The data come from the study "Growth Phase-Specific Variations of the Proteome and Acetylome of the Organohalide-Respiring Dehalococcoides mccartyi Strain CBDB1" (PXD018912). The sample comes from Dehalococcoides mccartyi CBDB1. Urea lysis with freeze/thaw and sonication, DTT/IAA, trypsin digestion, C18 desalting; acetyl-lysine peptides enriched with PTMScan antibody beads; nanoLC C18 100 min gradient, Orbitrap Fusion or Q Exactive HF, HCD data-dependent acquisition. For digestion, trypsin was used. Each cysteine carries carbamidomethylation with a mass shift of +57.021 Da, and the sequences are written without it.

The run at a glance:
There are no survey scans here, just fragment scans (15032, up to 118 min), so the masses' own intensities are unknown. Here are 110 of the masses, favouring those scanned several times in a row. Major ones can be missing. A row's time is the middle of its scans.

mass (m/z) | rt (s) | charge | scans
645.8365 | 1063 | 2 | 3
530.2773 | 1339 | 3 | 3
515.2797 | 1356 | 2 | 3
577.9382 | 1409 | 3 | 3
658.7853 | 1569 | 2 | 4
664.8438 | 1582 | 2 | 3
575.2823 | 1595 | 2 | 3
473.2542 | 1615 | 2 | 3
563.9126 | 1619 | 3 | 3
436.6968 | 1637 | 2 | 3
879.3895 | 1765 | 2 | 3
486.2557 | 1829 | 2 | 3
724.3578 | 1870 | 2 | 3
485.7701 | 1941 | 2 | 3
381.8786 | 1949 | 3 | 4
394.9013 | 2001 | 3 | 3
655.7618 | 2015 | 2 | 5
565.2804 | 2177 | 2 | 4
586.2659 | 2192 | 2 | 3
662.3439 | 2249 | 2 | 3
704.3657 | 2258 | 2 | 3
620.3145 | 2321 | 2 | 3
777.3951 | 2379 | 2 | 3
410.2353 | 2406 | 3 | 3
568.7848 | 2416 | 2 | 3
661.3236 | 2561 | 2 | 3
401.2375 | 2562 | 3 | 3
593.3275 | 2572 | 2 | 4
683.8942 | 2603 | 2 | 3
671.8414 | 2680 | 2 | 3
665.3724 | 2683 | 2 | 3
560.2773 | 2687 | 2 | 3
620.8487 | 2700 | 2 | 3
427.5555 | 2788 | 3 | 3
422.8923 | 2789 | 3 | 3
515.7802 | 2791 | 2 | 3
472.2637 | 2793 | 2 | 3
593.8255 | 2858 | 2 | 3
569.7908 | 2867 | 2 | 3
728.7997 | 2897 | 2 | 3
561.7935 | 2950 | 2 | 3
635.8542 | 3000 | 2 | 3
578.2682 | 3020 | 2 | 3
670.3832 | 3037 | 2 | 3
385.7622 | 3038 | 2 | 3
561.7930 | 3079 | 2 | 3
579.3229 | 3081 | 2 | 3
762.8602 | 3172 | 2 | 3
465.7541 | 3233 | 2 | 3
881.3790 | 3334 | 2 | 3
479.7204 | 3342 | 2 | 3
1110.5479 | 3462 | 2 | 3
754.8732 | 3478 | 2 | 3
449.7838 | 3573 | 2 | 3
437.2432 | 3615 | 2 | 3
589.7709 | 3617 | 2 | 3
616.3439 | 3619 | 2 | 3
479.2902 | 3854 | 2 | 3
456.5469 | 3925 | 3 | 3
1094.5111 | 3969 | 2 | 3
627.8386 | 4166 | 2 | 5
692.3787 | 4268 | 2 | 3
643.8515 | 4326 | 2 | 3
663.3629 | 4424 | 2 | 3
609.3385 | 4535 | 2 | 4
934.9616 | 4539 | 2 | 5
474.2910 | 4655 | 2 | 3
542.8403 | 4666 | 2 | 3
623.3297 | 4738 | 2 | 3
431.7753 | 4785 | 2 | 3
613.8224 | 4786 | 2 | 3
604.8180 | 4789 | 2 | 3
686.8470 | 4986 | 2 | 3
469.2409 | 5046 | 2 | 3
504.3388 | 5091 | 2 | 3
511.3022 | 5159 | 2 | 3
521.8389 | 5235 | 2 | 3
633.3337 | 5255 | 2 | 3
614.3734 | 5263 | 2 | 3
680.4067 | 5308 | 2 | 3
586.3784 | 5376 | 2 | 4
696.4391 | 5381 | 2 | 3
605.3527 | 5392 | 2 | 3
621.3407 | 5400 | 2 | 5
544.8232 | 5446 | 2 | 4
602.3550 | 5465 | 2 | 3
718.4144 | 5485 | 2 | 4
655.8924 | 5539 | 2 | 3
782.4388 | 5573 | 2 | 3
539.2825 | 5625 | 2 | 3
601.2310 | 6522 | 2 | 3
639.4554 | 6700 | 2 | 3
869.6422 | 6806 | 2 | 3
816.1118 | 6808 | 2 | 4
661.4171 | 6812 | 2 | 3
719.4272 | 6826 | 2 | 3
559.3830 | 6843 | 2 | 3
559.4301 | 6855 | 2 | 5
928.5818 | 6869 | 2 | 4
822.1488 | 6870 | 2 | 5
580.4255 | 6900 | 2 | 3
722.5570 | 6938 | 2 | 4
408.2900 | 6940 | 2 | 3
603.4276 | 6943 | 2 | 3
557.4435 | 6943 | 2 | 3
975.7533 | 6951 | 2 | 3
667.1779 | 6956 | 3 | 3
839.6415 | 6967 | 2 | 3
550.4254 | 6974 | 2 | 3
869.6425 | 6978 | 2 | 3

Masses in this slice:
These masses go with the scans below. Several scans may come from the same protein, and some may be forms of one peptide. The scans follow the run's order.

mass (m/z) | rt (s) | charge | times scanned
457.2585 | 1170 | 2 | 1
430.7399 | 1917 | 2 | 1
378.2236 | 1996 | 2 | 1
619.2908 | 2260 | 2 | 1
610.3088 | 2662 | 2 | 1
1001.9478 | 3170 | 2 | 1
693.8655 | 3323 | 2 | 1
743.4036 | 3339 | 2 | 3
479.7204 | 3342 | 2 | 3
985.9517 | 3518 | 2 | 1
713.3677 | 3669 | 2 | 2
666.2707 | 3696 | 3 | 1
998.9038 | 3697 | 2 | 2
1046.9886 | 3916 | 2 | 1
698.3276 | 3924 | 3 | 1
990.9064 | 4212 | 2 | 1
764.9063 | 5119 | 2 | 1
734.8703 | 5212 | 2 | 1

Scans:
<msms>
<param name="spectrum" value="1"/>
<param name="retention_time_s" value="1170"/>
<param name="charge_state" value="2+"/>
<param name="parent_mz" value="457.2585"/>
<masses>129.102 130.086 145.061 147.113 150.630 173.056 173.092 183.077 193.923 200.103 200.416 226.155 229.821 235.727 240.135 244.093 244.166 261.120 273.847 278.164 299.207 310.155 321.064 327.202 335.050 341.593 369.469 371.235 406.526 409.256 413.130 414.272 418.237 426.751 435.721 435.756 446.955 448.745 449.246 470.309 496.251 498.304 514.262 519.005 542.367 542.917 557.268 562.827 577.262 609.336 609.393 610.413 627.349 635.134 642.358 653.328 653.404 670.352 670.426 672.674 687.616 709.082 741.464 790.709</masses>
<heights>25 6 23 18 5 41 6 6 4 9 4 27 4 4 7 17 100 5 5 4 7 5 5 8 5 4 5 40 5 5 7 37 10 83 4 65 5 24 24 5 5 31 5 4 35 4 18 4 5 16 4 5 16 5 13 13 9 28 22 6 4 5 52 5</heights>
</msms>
Call: [+43.0058]-EAQKGLPK - 90%
Source protein: Tryptophan synthase beta chain (trpB, A0A916KMM8)
Marked peaks:
y2: 244.166
y7: 741.464
b1: 173.056
y7²⁺: 371.235
y4: 414.272
y5: 542.367
b6: 670.352
y2-H2O: 226.155
y1-H2O: 129.102
prec-NH3²⁺ isotope: 449.246
prec-NH3²⁺: 448.745
a1: 145.061
y6: 670.426
y1: 147.113
b5: 557.268
b2: 244.093
b6-NH3: 653.328
a6: 642.358
y6-NH3: 653.404
int(AQ): 200.103
y6-NH3²⁺: 327.202
int(KGL): 299.207
y1-NH3: 130.086

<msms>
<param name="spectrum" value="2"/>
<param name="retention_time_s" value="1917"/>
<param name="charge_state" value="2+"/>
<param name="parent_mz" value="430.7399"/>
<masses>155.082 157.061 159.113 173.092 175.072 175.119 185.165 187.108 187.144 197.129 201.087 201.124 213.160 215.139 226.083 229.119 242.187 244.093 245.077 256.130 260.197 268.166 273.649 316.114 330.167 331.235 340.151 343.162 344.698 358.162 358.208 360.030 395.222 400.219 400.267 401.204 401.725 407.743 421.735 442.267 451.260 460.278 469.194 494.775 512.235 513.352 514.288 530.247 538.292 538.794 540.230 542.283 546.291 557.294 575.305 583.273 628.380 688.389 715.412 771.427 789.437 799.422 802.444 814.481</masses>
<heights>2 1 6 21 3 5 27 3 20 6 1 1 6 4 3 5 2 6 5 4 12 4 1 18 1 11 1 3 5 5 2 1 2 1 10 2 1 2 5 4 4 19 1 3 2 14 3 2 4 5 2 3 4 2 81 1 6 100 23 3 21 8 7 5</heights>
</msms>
Call: ATIDEALK - 99%
Source protein: Tryptophan synthase beta chain (trpB, A0A916KMM8)
Marked peaks:
y6: 688.389
y5: 575.305
b2: 173.092
y7: 789.437
int(TI-CO): 187.144
y4: 460.278
int(DEA): 316.114
y2: 260.197
y3: 331.235
int(TI-H2O): 197.129
y6²⁺: 344.698
prec-H2O²⁺: 421.735
int(ID): 229.119
int(IDE): 358.162
int(DE): 245.077
b3-H2O: 268.166
int(TI): 215.139
y4-H2O: 442.267
y7-H2O: 771.427
y7²⁺: 395.222
b4: 401.204
b2-H2O: 155.082
b5-H2O: 512.235
y5-H2O: 557.294
b5: 530.247
y2-H2O: 242.187
b6-H2O: 583.273
int(ID-CO): 201.124
int(EA): 201.087
int(IDE-H2O): 340.151
int(TID): 330.167

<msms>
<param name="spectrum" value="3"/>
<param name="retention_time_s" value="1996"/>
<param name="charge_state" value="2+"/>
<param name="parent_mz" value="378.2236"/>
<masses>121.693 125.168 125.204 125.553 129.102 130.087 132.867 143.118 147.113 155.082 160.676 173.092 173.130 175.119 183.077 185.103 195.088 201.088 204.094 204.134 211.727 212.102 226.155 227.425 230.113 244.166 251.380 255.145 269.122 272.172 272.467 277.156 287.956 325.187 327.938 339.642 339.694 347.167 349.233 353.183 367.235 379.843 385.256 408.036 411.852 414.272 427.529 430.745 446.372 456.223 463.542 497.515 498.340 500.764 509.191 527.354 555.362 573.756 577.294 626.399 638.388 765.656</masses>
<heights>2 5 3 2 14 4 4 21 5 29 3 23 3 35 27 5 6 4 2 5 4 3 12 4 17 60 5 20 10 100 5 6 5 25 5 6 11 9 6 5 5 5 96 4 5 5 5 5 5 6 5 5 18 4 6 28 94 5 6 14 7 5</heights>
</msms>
Call: EAGLLPR - 99%
Source protein: tRNA(Ile)-lysidine synthase (tilS, A0A328EKE2)
Marked peaks:
y2: 272.172
y3: 385.256
y5: 555.362
y1: 175.119
b2-H2O: 183.077
a2: 173.092
y2-NH3: 255.145
y4: 498.340
a3: 230.113
y6: 626.399
b4-H2O: 353.183
b2: 201.088

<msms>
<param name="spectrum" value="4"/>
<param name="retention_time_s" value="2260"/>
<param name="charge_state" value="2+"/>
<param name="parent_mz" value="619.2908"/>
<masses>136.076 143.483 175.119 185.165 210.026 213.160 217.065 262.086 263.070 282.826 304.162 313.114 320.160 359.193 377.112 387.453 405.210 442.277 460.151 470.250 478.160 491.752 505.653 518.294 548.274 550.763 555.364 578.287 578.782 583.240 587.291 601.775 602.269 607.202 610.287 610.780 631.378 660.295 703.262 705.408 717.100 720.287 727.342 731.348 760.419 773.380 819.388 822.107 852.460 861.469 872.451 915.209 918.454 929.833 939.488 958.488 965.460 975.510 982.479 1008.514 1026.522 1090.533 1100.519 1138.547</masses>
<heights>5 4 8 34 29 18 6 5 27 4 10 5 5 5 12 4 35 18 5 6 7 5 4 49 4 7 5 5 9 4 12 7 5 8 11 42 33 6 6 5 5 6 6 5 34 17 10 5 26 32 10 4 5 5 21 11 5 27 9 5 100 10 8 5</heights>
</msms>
Call: M[+15.9949]DNTEILTER - 99%
Source protein: tRNA(Ile)-lysidine synthase (tilS, A0A328EKE2)
Marked peaks:
y4: 518.294
prec-NH3²⁺: 610.780
y3: 405.210
y6: 760.419
y5: 631.378
y7: 861.469
b2: 263.070
y8: 975.510
b3: 377.112
prec-CH4SO²⁺: 587.291
y8-NH3: 958.488
prec-H2O²⁺: 610.287
y2: 304.162
y9: 1090.533
b5: 607.202
y1: 175.119
b4: 478.160
b6: 720.287
b6-NH3: 703.262
b4-H2O: 460.151
b3-CH4SO: 313.114

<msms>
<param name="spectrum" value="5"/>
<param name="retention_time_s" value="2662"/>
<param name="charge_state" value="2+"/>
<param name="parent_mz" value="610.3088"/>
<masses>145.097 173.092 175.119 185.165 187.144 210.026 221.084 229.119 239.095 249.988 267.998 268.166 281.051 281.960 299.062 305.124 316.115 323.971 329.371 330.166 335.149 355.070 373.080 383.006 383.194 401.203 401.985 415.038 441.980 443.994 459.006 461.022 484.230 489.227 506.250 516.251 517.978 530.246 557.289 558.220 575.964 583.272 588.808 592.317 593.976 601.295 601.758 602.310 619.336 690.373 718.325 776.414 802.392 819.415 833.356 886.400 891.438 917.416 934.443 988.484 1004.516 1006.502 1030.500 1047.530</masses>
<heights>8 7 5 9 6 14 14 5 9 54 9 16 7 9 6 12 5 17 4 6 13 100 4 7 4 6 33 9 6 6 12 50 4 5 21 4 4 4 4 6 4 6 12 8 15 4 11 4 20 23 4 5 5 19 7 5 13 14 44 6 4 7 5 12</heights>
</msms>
Relative to scan 2, this peptide measures about 359.14 Da heavier. Shared peaks include that scan's b2, b4 and b5. Shifted by that mass: scan 2's y2 to 619.336 (y4 here), y3 to 690.373 (y5 here), y4 to 819.415 (y6 here), y5 to 934.443 (y7 here), y6 to 1047.530 (y8 here).
Call: ATIDEALK[+43.0058]CR - 90%
Source protein: Tryptophan synthase beta chain (trpB, A0A916KMM8)
Marked peaks:
y7: 934.443
y5: 690.373
y3: 506.250
y4: 619.336
y6: 819.415
b3-H2O: 268.166
y7-NH3: 917.416
y2: 335.149
y8: 1047.530
a2: 145.097
b2: 173.092
int(TID): 330.166
b4: 401.203
b6-H2O: 583.272
y8-NH3: 1030.500
y1: 175.119
int(DEA): 316.115
y3-NH3: 489.227
y6-NH3: 802.392
y4-NH3: 602.310
b4-H2O: 383.194
b5: 530.246

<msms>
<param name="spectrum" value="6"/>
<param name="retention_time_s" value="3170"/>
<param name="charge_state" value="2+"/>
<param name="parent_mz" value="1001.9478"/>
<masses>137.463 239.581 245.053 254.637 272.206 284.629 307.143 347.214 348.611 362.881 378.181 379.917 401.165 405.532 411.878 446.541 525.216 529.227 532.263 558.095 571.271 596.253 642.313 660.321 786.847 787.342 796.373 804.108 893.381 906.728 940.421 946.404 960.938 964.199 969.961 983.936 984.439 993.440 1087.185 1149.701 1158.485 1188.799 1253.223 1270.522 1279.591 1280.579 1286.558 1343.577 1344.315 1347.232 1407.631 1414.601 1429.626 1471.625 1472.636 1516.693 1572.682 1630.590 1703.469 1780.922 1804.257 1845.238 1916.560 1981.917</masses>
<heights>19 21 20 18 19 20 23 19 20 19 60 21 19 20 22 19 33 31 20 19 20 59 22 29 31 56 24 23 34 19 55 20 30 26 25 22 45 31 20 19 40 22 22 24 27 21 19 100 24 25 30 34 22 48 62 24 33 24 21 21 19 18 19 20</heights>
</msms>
Call: ISTETGAGQW[+31.9898]GSSLAM[+15.9949]ACK - 90%
Source protein: Tryptophan synthase beta chain (trpB, A0A916KMM8)
Marked peaks:
y12: 1343.577
y14 isotope: 1472.636
y3: 378.181
y5: 596.253
y15²⁺ isotope: 787.342
y9: 940.421
y14: 1471.625
y10: 1158.485
y13: 1414.601
y17-NH3²⁺: 893.381
y4: 525.216
y15: 1572.682
y15²⁺: 786.847
prec-NH3²⁺: 993.440
b14: 1407.631
b7: 660.321
y7: 796.373
y2: 307.143
b7-H2O: 642.313
b5: 532.263
b6-H2O: 571.271
y11: 1286.558

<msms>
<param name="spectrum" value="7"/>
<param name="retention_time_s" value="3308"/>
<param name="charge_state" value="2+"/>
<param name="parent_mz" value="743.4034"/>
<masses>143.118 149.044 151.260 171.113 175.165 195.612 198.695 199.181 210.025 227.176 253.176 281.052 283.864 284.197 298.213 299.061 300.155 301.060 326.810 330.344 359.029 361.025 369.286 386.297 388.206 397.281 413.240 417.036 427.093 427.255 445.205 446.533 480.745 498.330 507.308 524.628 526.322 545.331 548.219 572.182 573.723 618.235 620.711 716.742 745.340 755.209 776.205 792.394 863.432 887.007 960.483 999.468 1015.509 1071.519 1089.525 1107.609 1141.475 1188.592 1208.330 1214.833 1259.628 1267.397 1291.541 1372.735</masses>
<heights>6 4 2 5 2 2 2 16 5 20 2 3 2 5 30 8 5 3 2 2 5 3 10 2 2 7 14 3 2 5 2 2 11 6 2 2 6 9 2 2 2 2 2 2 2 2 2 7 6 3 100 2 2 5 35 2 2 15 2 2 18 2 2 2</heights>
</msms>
Call: ILAVEPASCPSLTK - 99%
Source protein: Tryptophan synthase beta chain (trpB, A0A916KMM8)
Marked peaks:
y9: 960.483
y10: 1089.525
b3: 298.213
b2: 227.176
y12: 1259.628
a2: 199.181
y11: 1188.592
int(LAVE): 413.240
y9²⁺: 480.745
a4: 369.286
y5: 545.331
b4: 397.281
y7: 792.394
b5: 526.322
a5: 498.330
int(AV-CO): 143.118
y8: 863.432
int(AVE): 300.155
y10-H2O: 1071.519
int(AV): 171.113
int(LAV): 284.197

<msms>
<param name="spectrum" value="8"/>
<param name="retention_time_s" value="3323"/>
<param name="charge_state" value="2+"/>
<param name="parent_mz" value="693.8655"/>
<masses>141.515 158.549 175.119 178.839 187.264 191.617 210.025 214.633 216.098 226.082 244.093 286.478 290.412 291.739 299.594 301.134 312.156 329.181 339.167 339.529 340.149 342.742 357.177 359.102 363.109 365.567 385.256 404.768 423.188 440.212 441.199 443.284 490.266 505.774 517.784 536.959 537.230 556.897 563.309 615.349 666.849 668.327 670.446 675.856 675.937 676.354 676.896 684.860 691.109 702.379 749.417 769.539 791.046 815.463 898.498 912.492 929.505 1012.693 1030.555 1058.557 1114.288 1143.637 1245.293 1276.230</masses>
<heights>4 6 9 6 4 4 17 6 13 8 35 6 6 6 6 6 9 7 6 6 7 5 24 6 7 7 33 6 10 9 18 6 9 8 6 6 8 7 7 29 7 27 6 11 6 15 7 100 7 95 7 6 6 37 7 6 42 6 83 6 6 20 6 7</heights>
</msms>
Call: QDITNLSTEPLR - 99%
Source protein: tRNA(Ile)-lysidine synthase (tilS, A0A328EKE2)
Marked peaks:
prec-H2O²⁺: 684.860
y6: 702.379
y9: 1030.555
y8: 929.505
y7: 815.463
b2: 244.093
y3: 385.256
y5: 615.349
b6-NH3: 668.327
b3: 357.177
y10: 1143.637
b4-NH3: 441.199
a2: 216.098
y1: 175.119
b4-H2O: 440.212
b2-H2O: 226.082
b3-NH3: 340.149
a3: 329.181
b3-H2O: 339.167

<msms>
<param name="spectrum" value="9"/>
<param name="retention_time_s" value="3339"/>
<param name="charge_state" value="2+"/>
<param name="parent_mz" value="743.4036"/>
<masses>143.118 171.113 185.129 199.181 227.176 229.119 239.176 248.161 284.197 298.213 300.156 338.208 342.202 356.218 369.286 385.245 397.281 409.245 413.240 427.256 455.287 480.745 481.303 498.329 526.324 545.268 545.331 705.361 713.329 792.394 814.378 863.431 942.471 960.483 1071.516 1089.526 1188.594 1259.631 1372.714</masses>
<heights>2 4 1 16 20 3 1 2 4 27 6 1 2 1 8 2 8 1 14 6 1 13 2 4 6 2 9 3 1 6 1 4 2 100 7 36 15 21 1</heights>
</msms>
The same precursor as scan 7. Shared peaks include scan 7's y5, y7, y8, y9, y9²⁺, y10, y11 and y12.
Call: ILAVEPASCPSLTK - 99%
Source protein: Tryptophan synthase beta chain (trpB, A0A916KMM8)
Marked peaks:
y9: 960.483
y10: 1089.526
b3: 298.213
y12: 1259.631
b2: 227.176
a2: 199.181
y11: 1188.594
int(LAVE): 413.240
y9²⁺: 480.745
y5: 545.331
a4: 369.286
b4: 397.281
y10-H2O: 1071.516
b5: 526.324
y7: 792.394
int(AVE): 300.156
a5: 498.329
int(AV): 171.113
int(LAV): 284.197
y8: 863.431
y6: 705.361
int(VE): 229.119
y9-H2O: 942.471
int(AV-CO): 143.118
y2: 248.161
y10²⁺: 545.268
int(LA): 185.129
y13: 1372.714

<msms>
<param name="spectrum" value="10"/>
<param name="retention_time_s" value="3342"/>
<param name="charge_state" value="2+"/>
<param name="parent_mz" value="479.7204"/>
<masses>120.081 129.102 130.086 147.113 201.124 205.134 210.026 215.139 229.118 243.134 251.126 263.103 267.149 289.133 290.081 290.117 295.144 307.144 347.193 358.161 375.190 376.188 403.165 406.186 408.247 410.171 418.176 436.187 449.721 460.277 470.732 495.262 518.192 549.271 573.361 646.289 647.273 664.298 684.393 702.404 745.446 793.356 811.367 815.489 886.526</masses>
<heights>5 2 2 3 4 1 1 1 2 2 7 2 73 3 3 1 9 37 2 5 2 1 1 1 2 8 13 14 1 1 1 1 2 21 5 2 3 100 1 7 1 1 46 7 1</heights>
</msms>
Call: FFDIECK - 99%
Source protein: Tryptophan synthase beta chain (trpB, A0A916KMM8)
Marked peaks:
y5: 664.298
a2: 267.149
y6: 811.367
y2: 307.144
y4: 549.271
y3: 436.187
y3-H2O: 418.176
b2: 295.144
b3: 410.171
int(DIE): 358.161
imm. F: 120.081
int(DI-CO): 201.124
y2-H2O: 289.133
int(EC): 290.081
y5-NH3: 647.273
y1: 147.113
y5-H2O: 646.289
int(FD): 263.103
int(DI): 229.118
int(IE): 243.134
int(DIEC): 518.192
y1-NH3: 130.086
y1-H2O: 129.102
int(FDI): 376.188
y2-NH3: 290.117
y6²⁺: 406.186
y6-H2O: 793.356
int(IEC): 403.165
int(IE-CO): 215.139

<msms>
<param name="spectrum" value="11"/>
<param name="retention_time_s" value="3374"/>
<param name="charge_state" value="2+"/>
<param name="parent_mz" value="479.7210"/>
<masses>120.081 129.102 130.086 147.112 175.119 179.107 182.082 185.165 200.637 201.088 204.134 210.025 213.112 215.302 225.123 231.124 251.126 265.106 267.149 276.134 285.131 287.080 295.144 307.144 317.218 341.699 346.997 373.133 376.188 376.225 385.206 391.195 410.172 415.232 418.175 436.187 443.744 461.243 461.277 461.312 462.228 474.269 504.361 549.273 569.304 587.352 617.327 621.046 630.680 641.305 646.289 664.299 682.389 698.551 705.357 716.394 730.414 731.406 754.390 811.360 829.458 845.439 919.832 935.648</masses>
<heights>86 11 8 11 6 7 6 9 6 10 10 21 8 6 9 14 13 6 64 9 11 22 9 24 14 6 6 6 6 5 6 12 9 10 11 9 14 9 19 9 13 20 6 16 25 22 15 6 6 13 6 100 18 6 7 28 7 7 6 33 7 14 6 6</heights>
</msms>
Same precursor as scan 10. The peaks in common include scan 10's b2, b3, y1, y2, y3, y4, y5 and y6.
Call: FFDIECK - 99%
Source protein: Tryptophan synthase beta chain (trpB, A0A916KMM8)
Marked peaks:
y5: 664.299
imm. F: 120.081
a2: 267.149
y6: 811.360
y2: 307.144
y4: 549.273
y3-H2O: 418.175
y1-H2O: 129.102
y1: 147.112
y3: 436.187
b3: 410.172
b2: 295.144
y1-NH3: 130.086
int(FDI): 376.188
y5-H2O: 646.289

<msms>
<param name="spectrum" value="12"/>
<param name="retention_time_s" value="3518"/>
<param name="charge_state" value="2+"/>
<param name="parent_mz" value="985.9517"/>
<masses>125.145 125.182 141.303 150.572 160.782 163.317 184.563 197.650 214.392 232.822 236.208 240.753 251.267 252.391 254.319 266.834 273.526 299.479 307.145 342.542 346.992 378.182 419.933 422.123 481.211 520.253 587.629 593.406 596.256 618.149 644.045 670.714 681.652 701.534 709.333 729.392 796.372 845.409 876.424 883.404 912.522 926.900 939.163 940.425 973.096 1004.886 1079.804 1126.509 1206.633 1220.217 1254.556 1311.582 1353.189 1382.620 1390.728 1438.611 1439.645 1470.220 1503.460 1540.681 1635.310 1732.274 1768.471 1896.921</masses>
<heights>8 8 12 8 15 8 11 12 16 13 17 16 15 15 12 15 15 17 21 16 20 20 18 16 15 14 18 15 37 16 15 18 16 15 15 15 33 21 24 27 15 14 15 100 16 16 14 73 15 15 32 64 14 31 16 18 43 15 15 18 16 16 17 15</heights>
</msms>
Relative to scan 6, the neutral mass is about 31.99 Da lighter. The peaks in common include that scan's y2, y3, y5, y7 and y9. Shifted by that mass: scan 6's y10 to 1126.509, y11 to 1254.556, y12 to 1311.582, y13 to 1382.620, y14 to 1439.645.
Call: ISTETGAGQWGSSLAM[+15.9949]ACK - 99%
Source protein: Tryptophan synthase beta chain (trpB, A0A916KMM8)
Marked peaks:
y9: 940.425
y10: 1126.509
y12: 1311.582
y14: 1439.645
y5: 596.256
y7: 796.372
y11: 1254.556
y13: 1382.620
y8: 883.404
y9-CH4SO: 876.424
b9: 845.409
y2: 307.145
y3: 378.182
y15: 1540.681
y6: 709.333

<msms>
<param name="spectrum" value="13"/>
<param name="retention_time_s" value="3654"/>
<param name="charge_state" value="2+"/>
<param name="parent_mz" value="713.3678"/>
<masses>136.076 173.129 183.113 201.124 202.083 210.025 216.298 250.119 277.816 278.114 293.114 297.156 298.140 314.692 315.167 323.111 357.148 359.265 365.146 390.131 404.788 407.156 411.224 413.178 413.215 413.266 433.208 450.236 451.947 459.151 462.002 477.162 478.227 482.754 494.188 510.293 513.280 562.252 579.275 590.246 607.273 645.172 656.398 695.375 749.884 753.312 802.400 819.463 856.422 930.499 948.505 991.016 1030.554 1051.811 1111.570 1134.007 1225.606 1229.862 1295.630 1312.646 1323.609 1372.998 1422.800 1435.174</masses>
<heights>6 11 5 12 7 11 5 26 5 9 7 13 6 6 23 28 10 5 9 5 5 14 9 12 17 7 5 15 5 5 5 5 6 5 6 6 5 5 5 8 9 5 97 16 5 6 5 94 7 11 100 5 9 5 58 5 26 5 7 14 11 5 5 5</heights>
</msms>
Call: LSNYEYPAELVK - 99%
Source protein: Tryptophan synthase beta chain (trpB, A0A916KMM8)
Marked peaks:
y8: 948.505
y6: 656.398
y7: 819.463
y9: 1111.570
y10: 1225.606
int(NY-CO): 250.119
b3: 315.167
a4: 450.236
int(NYE): 407.156
y11: 1312.646
b3-H2O: 297.156
b2: 201.124
a2: 173.129
y8-H2O: 930.499
int(PAEL): 411.224
b5: 607.273
int(NY): 278.114
int(SNY): 365.146
b5-NH3: 590.246
int(YE): 293.114
int(SN): 202.083
int(PAELV): 510.293
b4: 478.227
b3-NH3: 298.140
b6-NH3: 753.312
int(SNYE): 494.188
imm. Y: 136.076
y3: 359.265
a5: 579.275
b2-H2O: 183.113

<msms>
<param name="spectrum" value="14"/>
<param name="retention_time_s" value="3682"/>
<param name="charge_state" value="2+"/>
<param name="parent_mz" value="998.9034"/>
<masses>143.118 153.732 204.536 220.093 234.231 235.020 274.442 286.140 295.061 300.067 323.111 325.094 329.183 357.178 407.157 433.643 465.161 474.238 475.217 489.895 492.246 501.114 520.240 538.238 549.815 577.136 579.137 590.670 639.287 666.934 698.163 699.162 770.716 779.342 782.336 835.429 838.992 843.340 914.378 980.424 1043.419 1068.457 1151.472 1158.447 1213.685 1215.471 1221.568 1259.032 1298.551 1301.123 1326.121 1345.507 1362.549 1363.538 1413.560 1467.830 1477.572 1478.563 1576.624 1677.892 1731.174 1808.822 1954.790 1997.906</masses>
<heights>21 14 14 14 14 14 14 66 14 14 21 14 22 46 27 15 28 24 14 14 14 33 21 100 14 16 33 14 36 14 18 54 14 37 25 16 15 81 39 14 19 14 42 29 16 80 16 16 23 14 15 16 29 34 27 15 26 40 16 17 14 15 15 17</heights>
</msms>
Call: GLDAYDFGDEAGM[+15.9949]TPMM[+31.9898]K - 45% or GLDAYDFGDEAGM[+15.9949]TPM[+31.9898]MK - 45%
Too few site-determining ions to place the modification firmly.
Source protein: Tryptophan synthase beta chain (trpB, A0A916KMM8)
Marked peaks (best match):
y4: 538.238
y7: 843.340
y11: 1215.471
b3: 286.140
b4: 357.178
y11-CH4SO: 1151.472
y13 isotope: 1478.563
y8: 914.378
y7-CH4SO: 779.342
y5: 639.287
y10: 1158.447
y12: 1362.549
int(DAYD): 465.161
y13-CH4SO: 1413.560
y13: 1477.572
b7: 782.336
a4: 329.183
b5: 520.240
a2: 143.118
y9: 1043.419
y12-NH3: 1345.507
y14-CH4SO: 1576.624
a5: 492.246

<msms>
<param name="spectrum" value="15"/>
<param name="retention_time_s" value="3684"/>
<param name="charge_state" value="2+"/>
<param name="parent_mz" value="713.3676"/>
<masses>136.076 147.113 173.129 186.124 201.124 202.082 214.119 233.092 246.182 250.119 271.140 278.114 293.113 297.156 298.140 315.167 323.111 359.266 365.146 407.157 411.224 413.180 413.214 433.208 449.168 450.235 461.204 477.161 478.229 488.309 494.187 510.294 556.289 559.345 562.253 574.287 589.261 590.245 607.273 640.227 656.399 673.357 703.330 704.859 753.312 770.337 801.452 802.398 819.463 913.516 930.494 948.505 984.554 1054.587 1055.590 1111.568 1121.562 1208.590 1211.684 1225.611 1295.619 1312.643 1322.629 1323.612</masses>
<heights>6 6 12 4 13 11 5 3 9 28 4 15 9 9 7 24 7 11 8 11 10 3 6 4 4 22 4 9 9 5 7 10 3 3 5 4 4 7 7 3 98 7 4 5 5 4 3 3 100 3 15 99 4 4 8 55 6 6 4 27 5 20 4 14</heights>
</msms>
Same precursor as scan 13. Shared peaks include scan 13's b5, y3, y6, y7, y8, y9, y10 and y11.
Call: LSNYEYPAELVK - 99%
Source protein: Tryptophan synthase beta chain (trpB, A0A916KMM8)
Marked peaks:
y7: 819.463
y8: 948.505
y6: 656.399
y9: 1111.568
int(NY-CO): 250.119
y10: 1225.611
b3: 315.167
a4: 450.235
y11: 1312.643
y8-H2O: 930.494
int(NY): 278.114
b2: 201.124
a2: 173.129
int(NYE): 407.157
y3: 359.266
int(SN): 202.082
int(PAEL): 411.224
int(PAELV): 510.294
b3-H2O: 297.156
int(YE): 293.113
y2: 246.182
b4: 478.229
int(SNY): 365.146
b5-NH3: 590.245
int(SNYE): 494.187
b3-NH3: 298.140
b5: 607.273
y1: 147.113
y10-NH3: 1208.590
imm. Y: 136.076
y4: 488.309
y11-NH3: 1295.619
prec-NH3²⁺: 704.859
b6-NH3: 753.312
b6: 770.337
b4-NH3: 461.204
b5-H2O: 589.261
y7-H2O: 801.452
y9²⁺: 556.289
y5: 559.345

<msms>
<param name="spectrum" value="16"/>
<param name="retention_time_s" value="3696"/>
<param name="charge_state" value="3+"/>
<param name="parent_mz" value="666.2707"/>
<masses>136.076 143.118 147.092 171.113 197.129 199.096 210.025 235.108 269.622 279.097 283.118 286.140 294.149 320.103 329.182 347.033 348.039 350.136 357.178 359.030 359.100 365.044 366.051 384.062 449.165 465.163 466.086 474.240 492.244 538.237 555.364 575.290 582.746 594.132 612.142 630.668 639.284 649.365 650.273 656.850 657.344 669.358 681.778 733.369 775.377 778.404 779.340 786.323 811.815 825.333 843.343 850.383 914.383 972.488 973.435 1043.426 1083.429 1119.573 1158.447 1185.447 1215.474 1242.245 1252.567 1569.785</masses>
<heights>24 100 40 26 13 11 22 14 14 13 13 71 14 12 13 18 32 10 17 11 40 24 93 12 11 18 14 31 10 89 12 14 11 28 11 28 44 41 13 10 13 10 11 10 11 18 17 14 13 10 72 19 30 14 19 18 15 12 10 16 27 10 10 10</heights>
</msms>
Call: GLDAYDFGDEAGM[+15.9949]TPM[+31.9898]MK - 50% or GLDAYDFGDEAGM[+15.9949]TPMM[+31.9898]K - 40%
Too few site-determining ions to place the modification firmly.
Source protein: Tryptophan synthase beta chain (trpB, A0A916KMM8)
Marked peaks (best match):
a2: 143.118
y4: 538.237
y7: 843.343
b3: 286.140
y5: 639.284
y8: 914.383
y11: 1215.474
b2: 171.113
imm. Y: 136.076
y8-CH4SO: 850.383
y9: 1043.426
int(DAYD): 465.163
y7-CH4SO: 779.340
b4: 357.178
b10: 1083.429
y6: 786.323
int(AY): 235.108
y4²⁺: 269.622
a4: 329.182
y14-H2O²⁺: 811.815
int(YD): 279.097
int(FGDE): 449.165
y12²⁺: 681.778
y7-H2O: 825.333
y10: 1158.447
int(DAY): 350.136

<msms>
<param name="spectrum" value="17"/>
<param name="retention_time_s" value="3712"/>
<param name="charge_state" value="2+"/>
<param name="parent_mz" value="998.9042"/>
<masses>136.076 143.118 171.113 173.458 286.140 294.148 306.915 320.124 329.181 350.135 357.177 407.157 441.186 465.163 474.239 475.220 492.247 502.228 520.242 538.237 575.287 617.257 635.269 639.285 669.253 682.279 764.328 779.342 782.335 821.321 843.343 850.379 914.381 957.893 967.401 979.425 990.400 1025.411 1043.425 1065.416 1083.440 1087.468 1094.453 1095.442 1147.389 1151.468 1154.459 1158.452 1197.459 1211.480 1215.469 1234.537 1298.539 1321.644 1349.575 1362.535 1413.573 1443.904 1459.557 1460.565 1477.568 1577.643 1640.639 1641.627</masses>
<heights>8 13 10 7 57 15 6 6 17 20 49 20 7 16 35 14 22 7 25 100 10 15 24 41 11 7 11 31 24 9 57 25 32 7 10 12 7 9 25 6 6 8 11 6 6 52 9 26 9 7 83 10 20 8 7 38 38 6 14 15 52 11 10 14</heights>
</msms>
Call: GLDAYDFGDEAGM[+15.9949]TPM[+31.9898]MK - 45% or GLDAYDFGDEAGM[+15.9949]TPMM[+31.9898]K - 45%
Too few site-determining ions to place the modification firmly.
Source protein: Tryptophan synthase beta chain (trpB, A0A916KMM8)
Marked peaks (best match):
y4: 538.237
y11: 1215.469
b3: 286.140
y7: 843.343
y13: 1477.568
y11-CH4SO: 1151.468
b4: 357.177
y5: 639.285
y12: 1362.535
y13-CH4SO: 1413.573
y8: 914.381
y7-CH4SO: 779.342
y10: 1158.452
b5: 520.242
y8-CH4SO: 850.379
y9: 1043.425
b6: 635.269
b7: 782.335
a5: 492.247
y12-CH4SO: 1298.539
int(DAY): 350.135
a4: 329.181
int(DAYD): 465.163
b14 isotope: 1460.565
b6-H2O: 617.257
b14: 1459.557
a2: 143.118
y9-CH4SO: 979.425
y10-CH4SO: 1094.453
b7-H2O: 764.328
y14: 1640.639
b2: 171.113
b11: 1154.459
y11-H2O: 1197.459
y9-H2O: 1025.411
imm. Y: 136.076
y3: 441.186
b12: 1211.480
prec-NH3²⁺: 990.400
b5-H2O: 502.228
b10-H2O: 1065.416
b10: 1083.440
int(DFG): 320.124

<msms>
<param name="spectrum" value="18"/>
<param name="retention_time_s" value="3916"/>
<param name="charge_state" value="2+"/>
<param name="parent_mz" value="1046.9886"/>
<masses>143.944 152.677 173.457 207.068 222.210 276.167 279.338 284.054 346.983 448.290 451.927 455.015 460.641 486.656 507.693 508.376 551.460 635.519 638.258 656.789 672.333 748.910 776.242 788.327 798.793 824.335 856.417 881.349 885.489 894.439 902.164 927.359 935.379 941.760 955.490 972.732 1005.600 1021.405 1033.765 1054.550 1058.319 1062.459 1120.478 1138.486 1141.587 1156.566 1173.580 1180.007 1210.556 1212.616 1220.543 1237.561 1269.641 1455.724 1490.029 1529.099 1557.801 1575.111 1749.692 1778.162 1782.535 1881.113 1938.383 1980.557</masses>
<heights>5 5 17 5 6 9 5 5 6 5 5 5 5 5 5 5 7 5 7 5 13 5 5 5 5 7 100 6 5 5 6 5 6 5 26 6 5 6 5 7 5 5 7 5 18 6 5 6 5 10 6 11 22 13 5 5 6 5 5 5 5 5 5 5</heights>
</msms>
Call: IM[+15.9949]M[+15.9949]ETWGASVVPSPSPDTR - 99%
Source protein: Tryptophan synthase beta chain (trpB, A0A916KMM8)
Marked peaks:
y8: 856.417
y9: 955.490
y13: 1269.641
y11: 1141.587
y14: 1455.724
y6: 672.333
b11: 1237.561
y12: 1212.616
y2: 276.167
b6: 824.335
y10: 1054.550
b10-H2O: 1120.478
b5: 638.258
b9-H2O: 1021.405
b7: 881.349
b10: 1138.486

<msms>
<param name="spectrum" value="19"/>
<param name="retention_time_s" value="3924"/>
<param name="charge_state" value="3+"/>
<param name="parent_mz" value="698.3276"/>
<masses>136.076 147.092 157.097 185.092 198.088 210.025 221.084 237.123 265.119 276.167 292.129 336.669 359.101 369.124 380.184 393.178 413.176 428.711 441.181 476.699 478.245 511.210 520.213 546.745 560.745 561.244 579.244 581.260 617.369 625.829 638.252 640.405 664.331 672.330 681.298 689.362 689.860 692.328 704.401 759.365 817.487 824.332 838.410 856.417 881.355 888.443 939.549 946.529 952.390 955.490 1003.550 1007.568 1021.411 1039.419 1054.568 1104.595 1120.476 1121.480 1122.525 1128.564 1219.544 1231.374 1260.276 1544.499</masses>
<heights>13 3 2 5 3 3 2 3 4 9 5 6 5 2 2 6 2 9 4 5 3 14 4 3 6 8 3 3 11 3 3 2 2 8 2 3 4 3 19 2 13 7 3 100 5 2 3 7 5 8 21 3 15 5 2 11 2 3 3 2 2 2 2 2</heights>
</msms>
Same neutral mass as scan 18, in a different charge state and at about the same time. The peaks in common include scan 18's b5, b6, b7, y2, y6, y8 and y9.
Call: IM[+15.9949]M[+15.9949]ETWGASVVPSPSPDTR - 99%
Source protein: Tryptophan synthase beta chain (trpB, A0A916KMM8)
Marked peaks:
y8: 856.417
b9-H2O: 1021.411
y8²⁺: 428.711
y2: 276.167
y6: 672.330
y9: 955.490
b6: 824.332
y6²⁺: 336.669
b7: 881.355
int(PS): 185.092
b9: 1039.419
b8: 952.390
b10-H2O isotope: 1121.480
y8-H2O: 838.410
y9²⁺: 478.245
b5: 638.252
int(PSPSPD): 581.260
prec-H2O³⁺: 692.328
b10-H2O: 1120.476
y7: 759.365
y7²⁺: 380.184
b11-H2O: 1219.544
int(PS-CO): 157.097
Probable co-eluting peptide: GAYTGEISPLM[+15.9949]LK/2 at m/z 698.36, with b3 292.129, b4 393.178, b6 579.244, y5 617.369, y6 704.401, y7 817.487, y8 946.529, y9 1003.550, y10 1104.595

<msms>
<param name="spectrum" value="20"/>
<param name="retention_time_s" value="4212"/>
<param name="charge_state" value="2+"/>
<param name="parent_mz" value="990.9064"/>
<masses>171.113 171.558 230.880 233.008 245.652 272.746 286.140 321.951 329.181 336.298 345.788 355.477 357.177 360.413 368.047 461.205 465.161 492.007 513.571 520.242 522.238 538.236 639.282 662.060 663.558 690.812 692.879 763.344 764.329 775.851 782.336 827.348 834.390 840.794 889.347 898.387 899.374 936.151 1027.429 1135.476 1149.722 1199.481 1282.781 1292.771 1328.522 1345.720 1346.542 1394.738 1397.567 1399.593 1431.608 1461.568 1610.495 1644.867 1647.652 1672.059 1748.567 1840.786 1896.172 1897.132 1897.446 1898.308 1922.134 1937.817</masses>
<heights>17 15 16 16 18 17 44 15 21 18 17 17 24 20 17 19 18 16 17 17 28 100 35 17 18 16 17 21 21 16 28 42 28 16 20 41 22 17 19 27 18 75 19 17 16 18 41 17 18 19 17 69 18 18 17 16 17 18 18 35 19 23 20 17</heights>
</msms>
Call: GLDAYDFGDEAGMTPM[+15.9949]M[+15.9949]K - 99%
Source protein: Tryptophan synthase beta chain (trpB, A0A916KMM8)
Marked peaks:
y4: 538.236
y11: 1199.481
y13: 1461.568
b3: 286.140
y7: 827.348
y8: 898.387
y12: 1346.542
y5: 639.282
b7: 782.336
y8-CH4SO: 834.390
y11-CH4SO: 1135.476
b4: 357.177
y7-CH4SO: 763.344
a4: 329.181
b7-H2O: 764.329
y9: 1027.429
int(DAYD): 465.161
y13-CH4SO: 1397.567
b2: 171.113
b5: 520.242
y12-H2O: 1328.522

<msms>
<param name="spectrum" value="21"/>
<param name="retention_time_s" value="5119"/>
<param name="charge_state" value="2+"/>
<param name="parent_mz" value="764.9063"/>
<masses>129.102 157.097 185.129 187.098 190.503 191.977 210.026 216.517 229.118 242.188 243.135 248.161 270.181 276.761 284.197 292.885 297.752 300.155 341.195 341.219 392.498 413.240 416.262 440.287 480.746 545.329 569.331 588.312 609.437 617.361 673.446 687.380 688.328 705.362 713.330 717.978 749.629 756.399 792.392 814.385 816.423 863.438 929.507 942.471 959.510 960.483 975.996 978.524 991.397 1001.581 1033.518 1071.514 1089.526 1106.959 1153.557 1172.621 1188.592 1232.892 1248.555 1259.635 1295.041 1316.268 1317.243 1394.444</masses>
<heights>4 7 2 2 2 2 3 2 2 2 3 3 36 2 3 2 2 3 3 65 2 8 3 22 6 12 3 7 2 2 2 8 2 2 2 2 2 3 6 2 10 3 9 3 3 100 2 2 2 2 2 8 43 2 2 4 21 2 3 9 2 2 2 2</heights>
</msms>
Against scan 9, this peptide measures about 43.01 Da heavier. Recurring here: scan 9's y6, y7, y8, y9, y9²⁺, y10, y11 and y12. Shifted by that mass: that scan's b2 to 270.181, b3 to 341.219, b4 to 440.287, b5 to 569.331.
Call: [+43.0058]-ILAVEPASCPSLTK - 90%
Source protein: Tryptophan synthase beta chain (trpB, A0A916KMM8)
Marked peaks:
y9: 960.483
b3: 341.219
y10: 1089.526
b2: 270.181
b4: 440.287
y11: 1188.592
y5: 545.329
y12: 1259.635
y10-H2O: 1071.514
int(LAVE): 413.240
b1: 157.097
y9²⁺: 480.746
y7: 792.392
a1: 129.102
y9-H2O: 942.471
y2: 248.161
b5: 569.331
y8: 863.438
int(LAV): 284.197
int(AVE): 300.155
prec-NH3²⁺: 756.399
a2: 242.188
int(LA): 185.129
y6-NH3: 688.328
int(VE): 229.118
y6: 705.362

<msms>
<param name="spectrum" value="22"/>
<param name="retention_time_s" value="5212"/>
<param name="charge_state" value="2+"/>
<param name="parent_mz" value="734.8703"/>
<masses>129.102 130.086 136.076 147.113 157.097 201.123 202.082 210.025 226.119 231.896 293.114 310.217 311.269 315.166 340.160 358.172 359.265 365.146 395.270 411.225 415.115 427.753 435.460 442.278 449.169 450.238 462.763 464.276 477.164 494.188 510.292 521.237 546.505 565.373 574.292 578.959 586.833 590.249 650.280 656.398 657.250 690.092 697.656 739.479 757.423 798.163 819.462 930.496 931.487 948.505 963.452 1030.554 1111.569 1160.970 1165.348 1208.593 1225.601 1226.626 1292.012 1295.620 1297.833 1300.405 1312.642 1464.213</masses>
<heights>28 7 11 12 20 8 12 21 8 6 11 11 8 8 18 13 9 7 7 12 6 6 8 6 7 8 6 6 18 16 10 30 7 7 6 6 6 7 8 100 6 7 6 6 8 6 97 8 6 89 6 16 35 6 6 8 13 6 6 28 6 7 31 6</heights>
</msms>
Against scan 13, this peptide measures about 43.01 Da heavier. The peaks in common include that scan's y3, y6, y7, y8, y9, y10 and y11. Shifted by that mass: scan 13's b3 to 358.172, b4 to 521.237, b5 to 650.280.
Call: [+43.0058]-LSNYEYPAELVK - 90%
Source protein: Tryptophan synthase beta chain (trpB, A0A916KMM8)
Marked peaks:
y6: 656.398
y7: 819.462
y8: 948.505
y9: 1111.569
y11: 1312.642
b4: 521.237
y11-NH3: 1295.620
a1: 129.102
b1: 157.097
b3-H2O: 340.160
int(SNYE): 494.188
b3: 358.172
y10: 1225.601
int(PAEL): 411.225
int(SN): 202.082
y1: 147.113
int(YE): 293.114
imm. Y: 136.076
int(PAELV): 510.292
y3: 359.265
b2-H2O: 226.119
y8-H2O: 930.496
y10-NH3: 1208.593
b5: 650.280
int(SNY): 365.146
y1-NH3: 130.086

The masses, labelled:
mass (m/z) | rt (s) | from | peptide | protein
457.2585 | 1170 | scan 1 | [+43.0058]-EAQKGLPK | trpB
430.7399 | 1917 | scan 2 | ATIDEALK | trpB
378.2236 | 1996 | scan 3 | EAGLLPR | tilS
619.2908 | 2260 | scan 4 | M[+15.9949]DNTEILTER | tilS
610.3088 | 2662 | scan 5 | ATIDEALK[+43.0058]CR | trpB
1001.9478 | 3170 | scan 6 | ISTETGAGQW[+31.9898]GSSLAM[+15.9949]ACK | trpB
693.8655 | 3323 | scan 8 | QDITNLSTEPLR | tilS
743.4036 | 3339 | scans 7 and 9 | ILAVEPASCPSLTK | trpB
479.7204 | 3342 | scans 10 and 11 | FFDIECK | trpB
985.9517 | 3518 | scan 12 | ISTETGAGQWGSSLAM[+15.9949]ACK | trpB
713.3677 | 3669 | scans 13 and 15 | LSNYEYPAELVK | trpB
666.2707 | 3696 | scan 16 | GLDAYDFGDEAGM[+15.9949]TPM[+31.9898]MK (site uncertain) | trpB
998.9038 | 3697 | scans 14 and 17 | GLDAYDFGDEAGM[+15.9949]TPMM[+31.9898]K (site uncertain) | trpB
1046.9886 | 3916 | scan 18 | IM[+15.9949]M[+15.9949]ETWGASVVPSPSPDTR | trpB
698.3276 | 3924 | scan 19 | IM[+15.9949]M[+15.9949]ETWGASVVPSPSPDTR | trpB
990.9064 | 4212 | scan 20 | GLDAYDFGDEAGMTPM[+15.9949]M[+15.9949]K | trpB
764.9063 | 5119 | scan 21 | [+43.0058]-ILAVEPASCPSLTK | trpB
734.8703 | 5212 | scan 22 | [+43.0058]-LSNYEYPAELVK | trpB

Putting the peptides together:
- Scans 1, 2, 5, 6, 7, 9, 10, 11, 12, 13, 14, 15, 16, 17, 18, 19, 20, 21 and 22: 9 peptides of Tryptophan synthase beta chain (trpB, A0A916KMM8). These scans cover residues 131-156, 172-190, 290-321, 392-401 and 432-451 of its 454 residues.
- Scans 3, 4 and 8: 3 peptides of tRNA(Ile)-lysidine synthase (tilS, A0A328EKE2). These scans cover residues 1-10 and 192-210 of its 476 residues.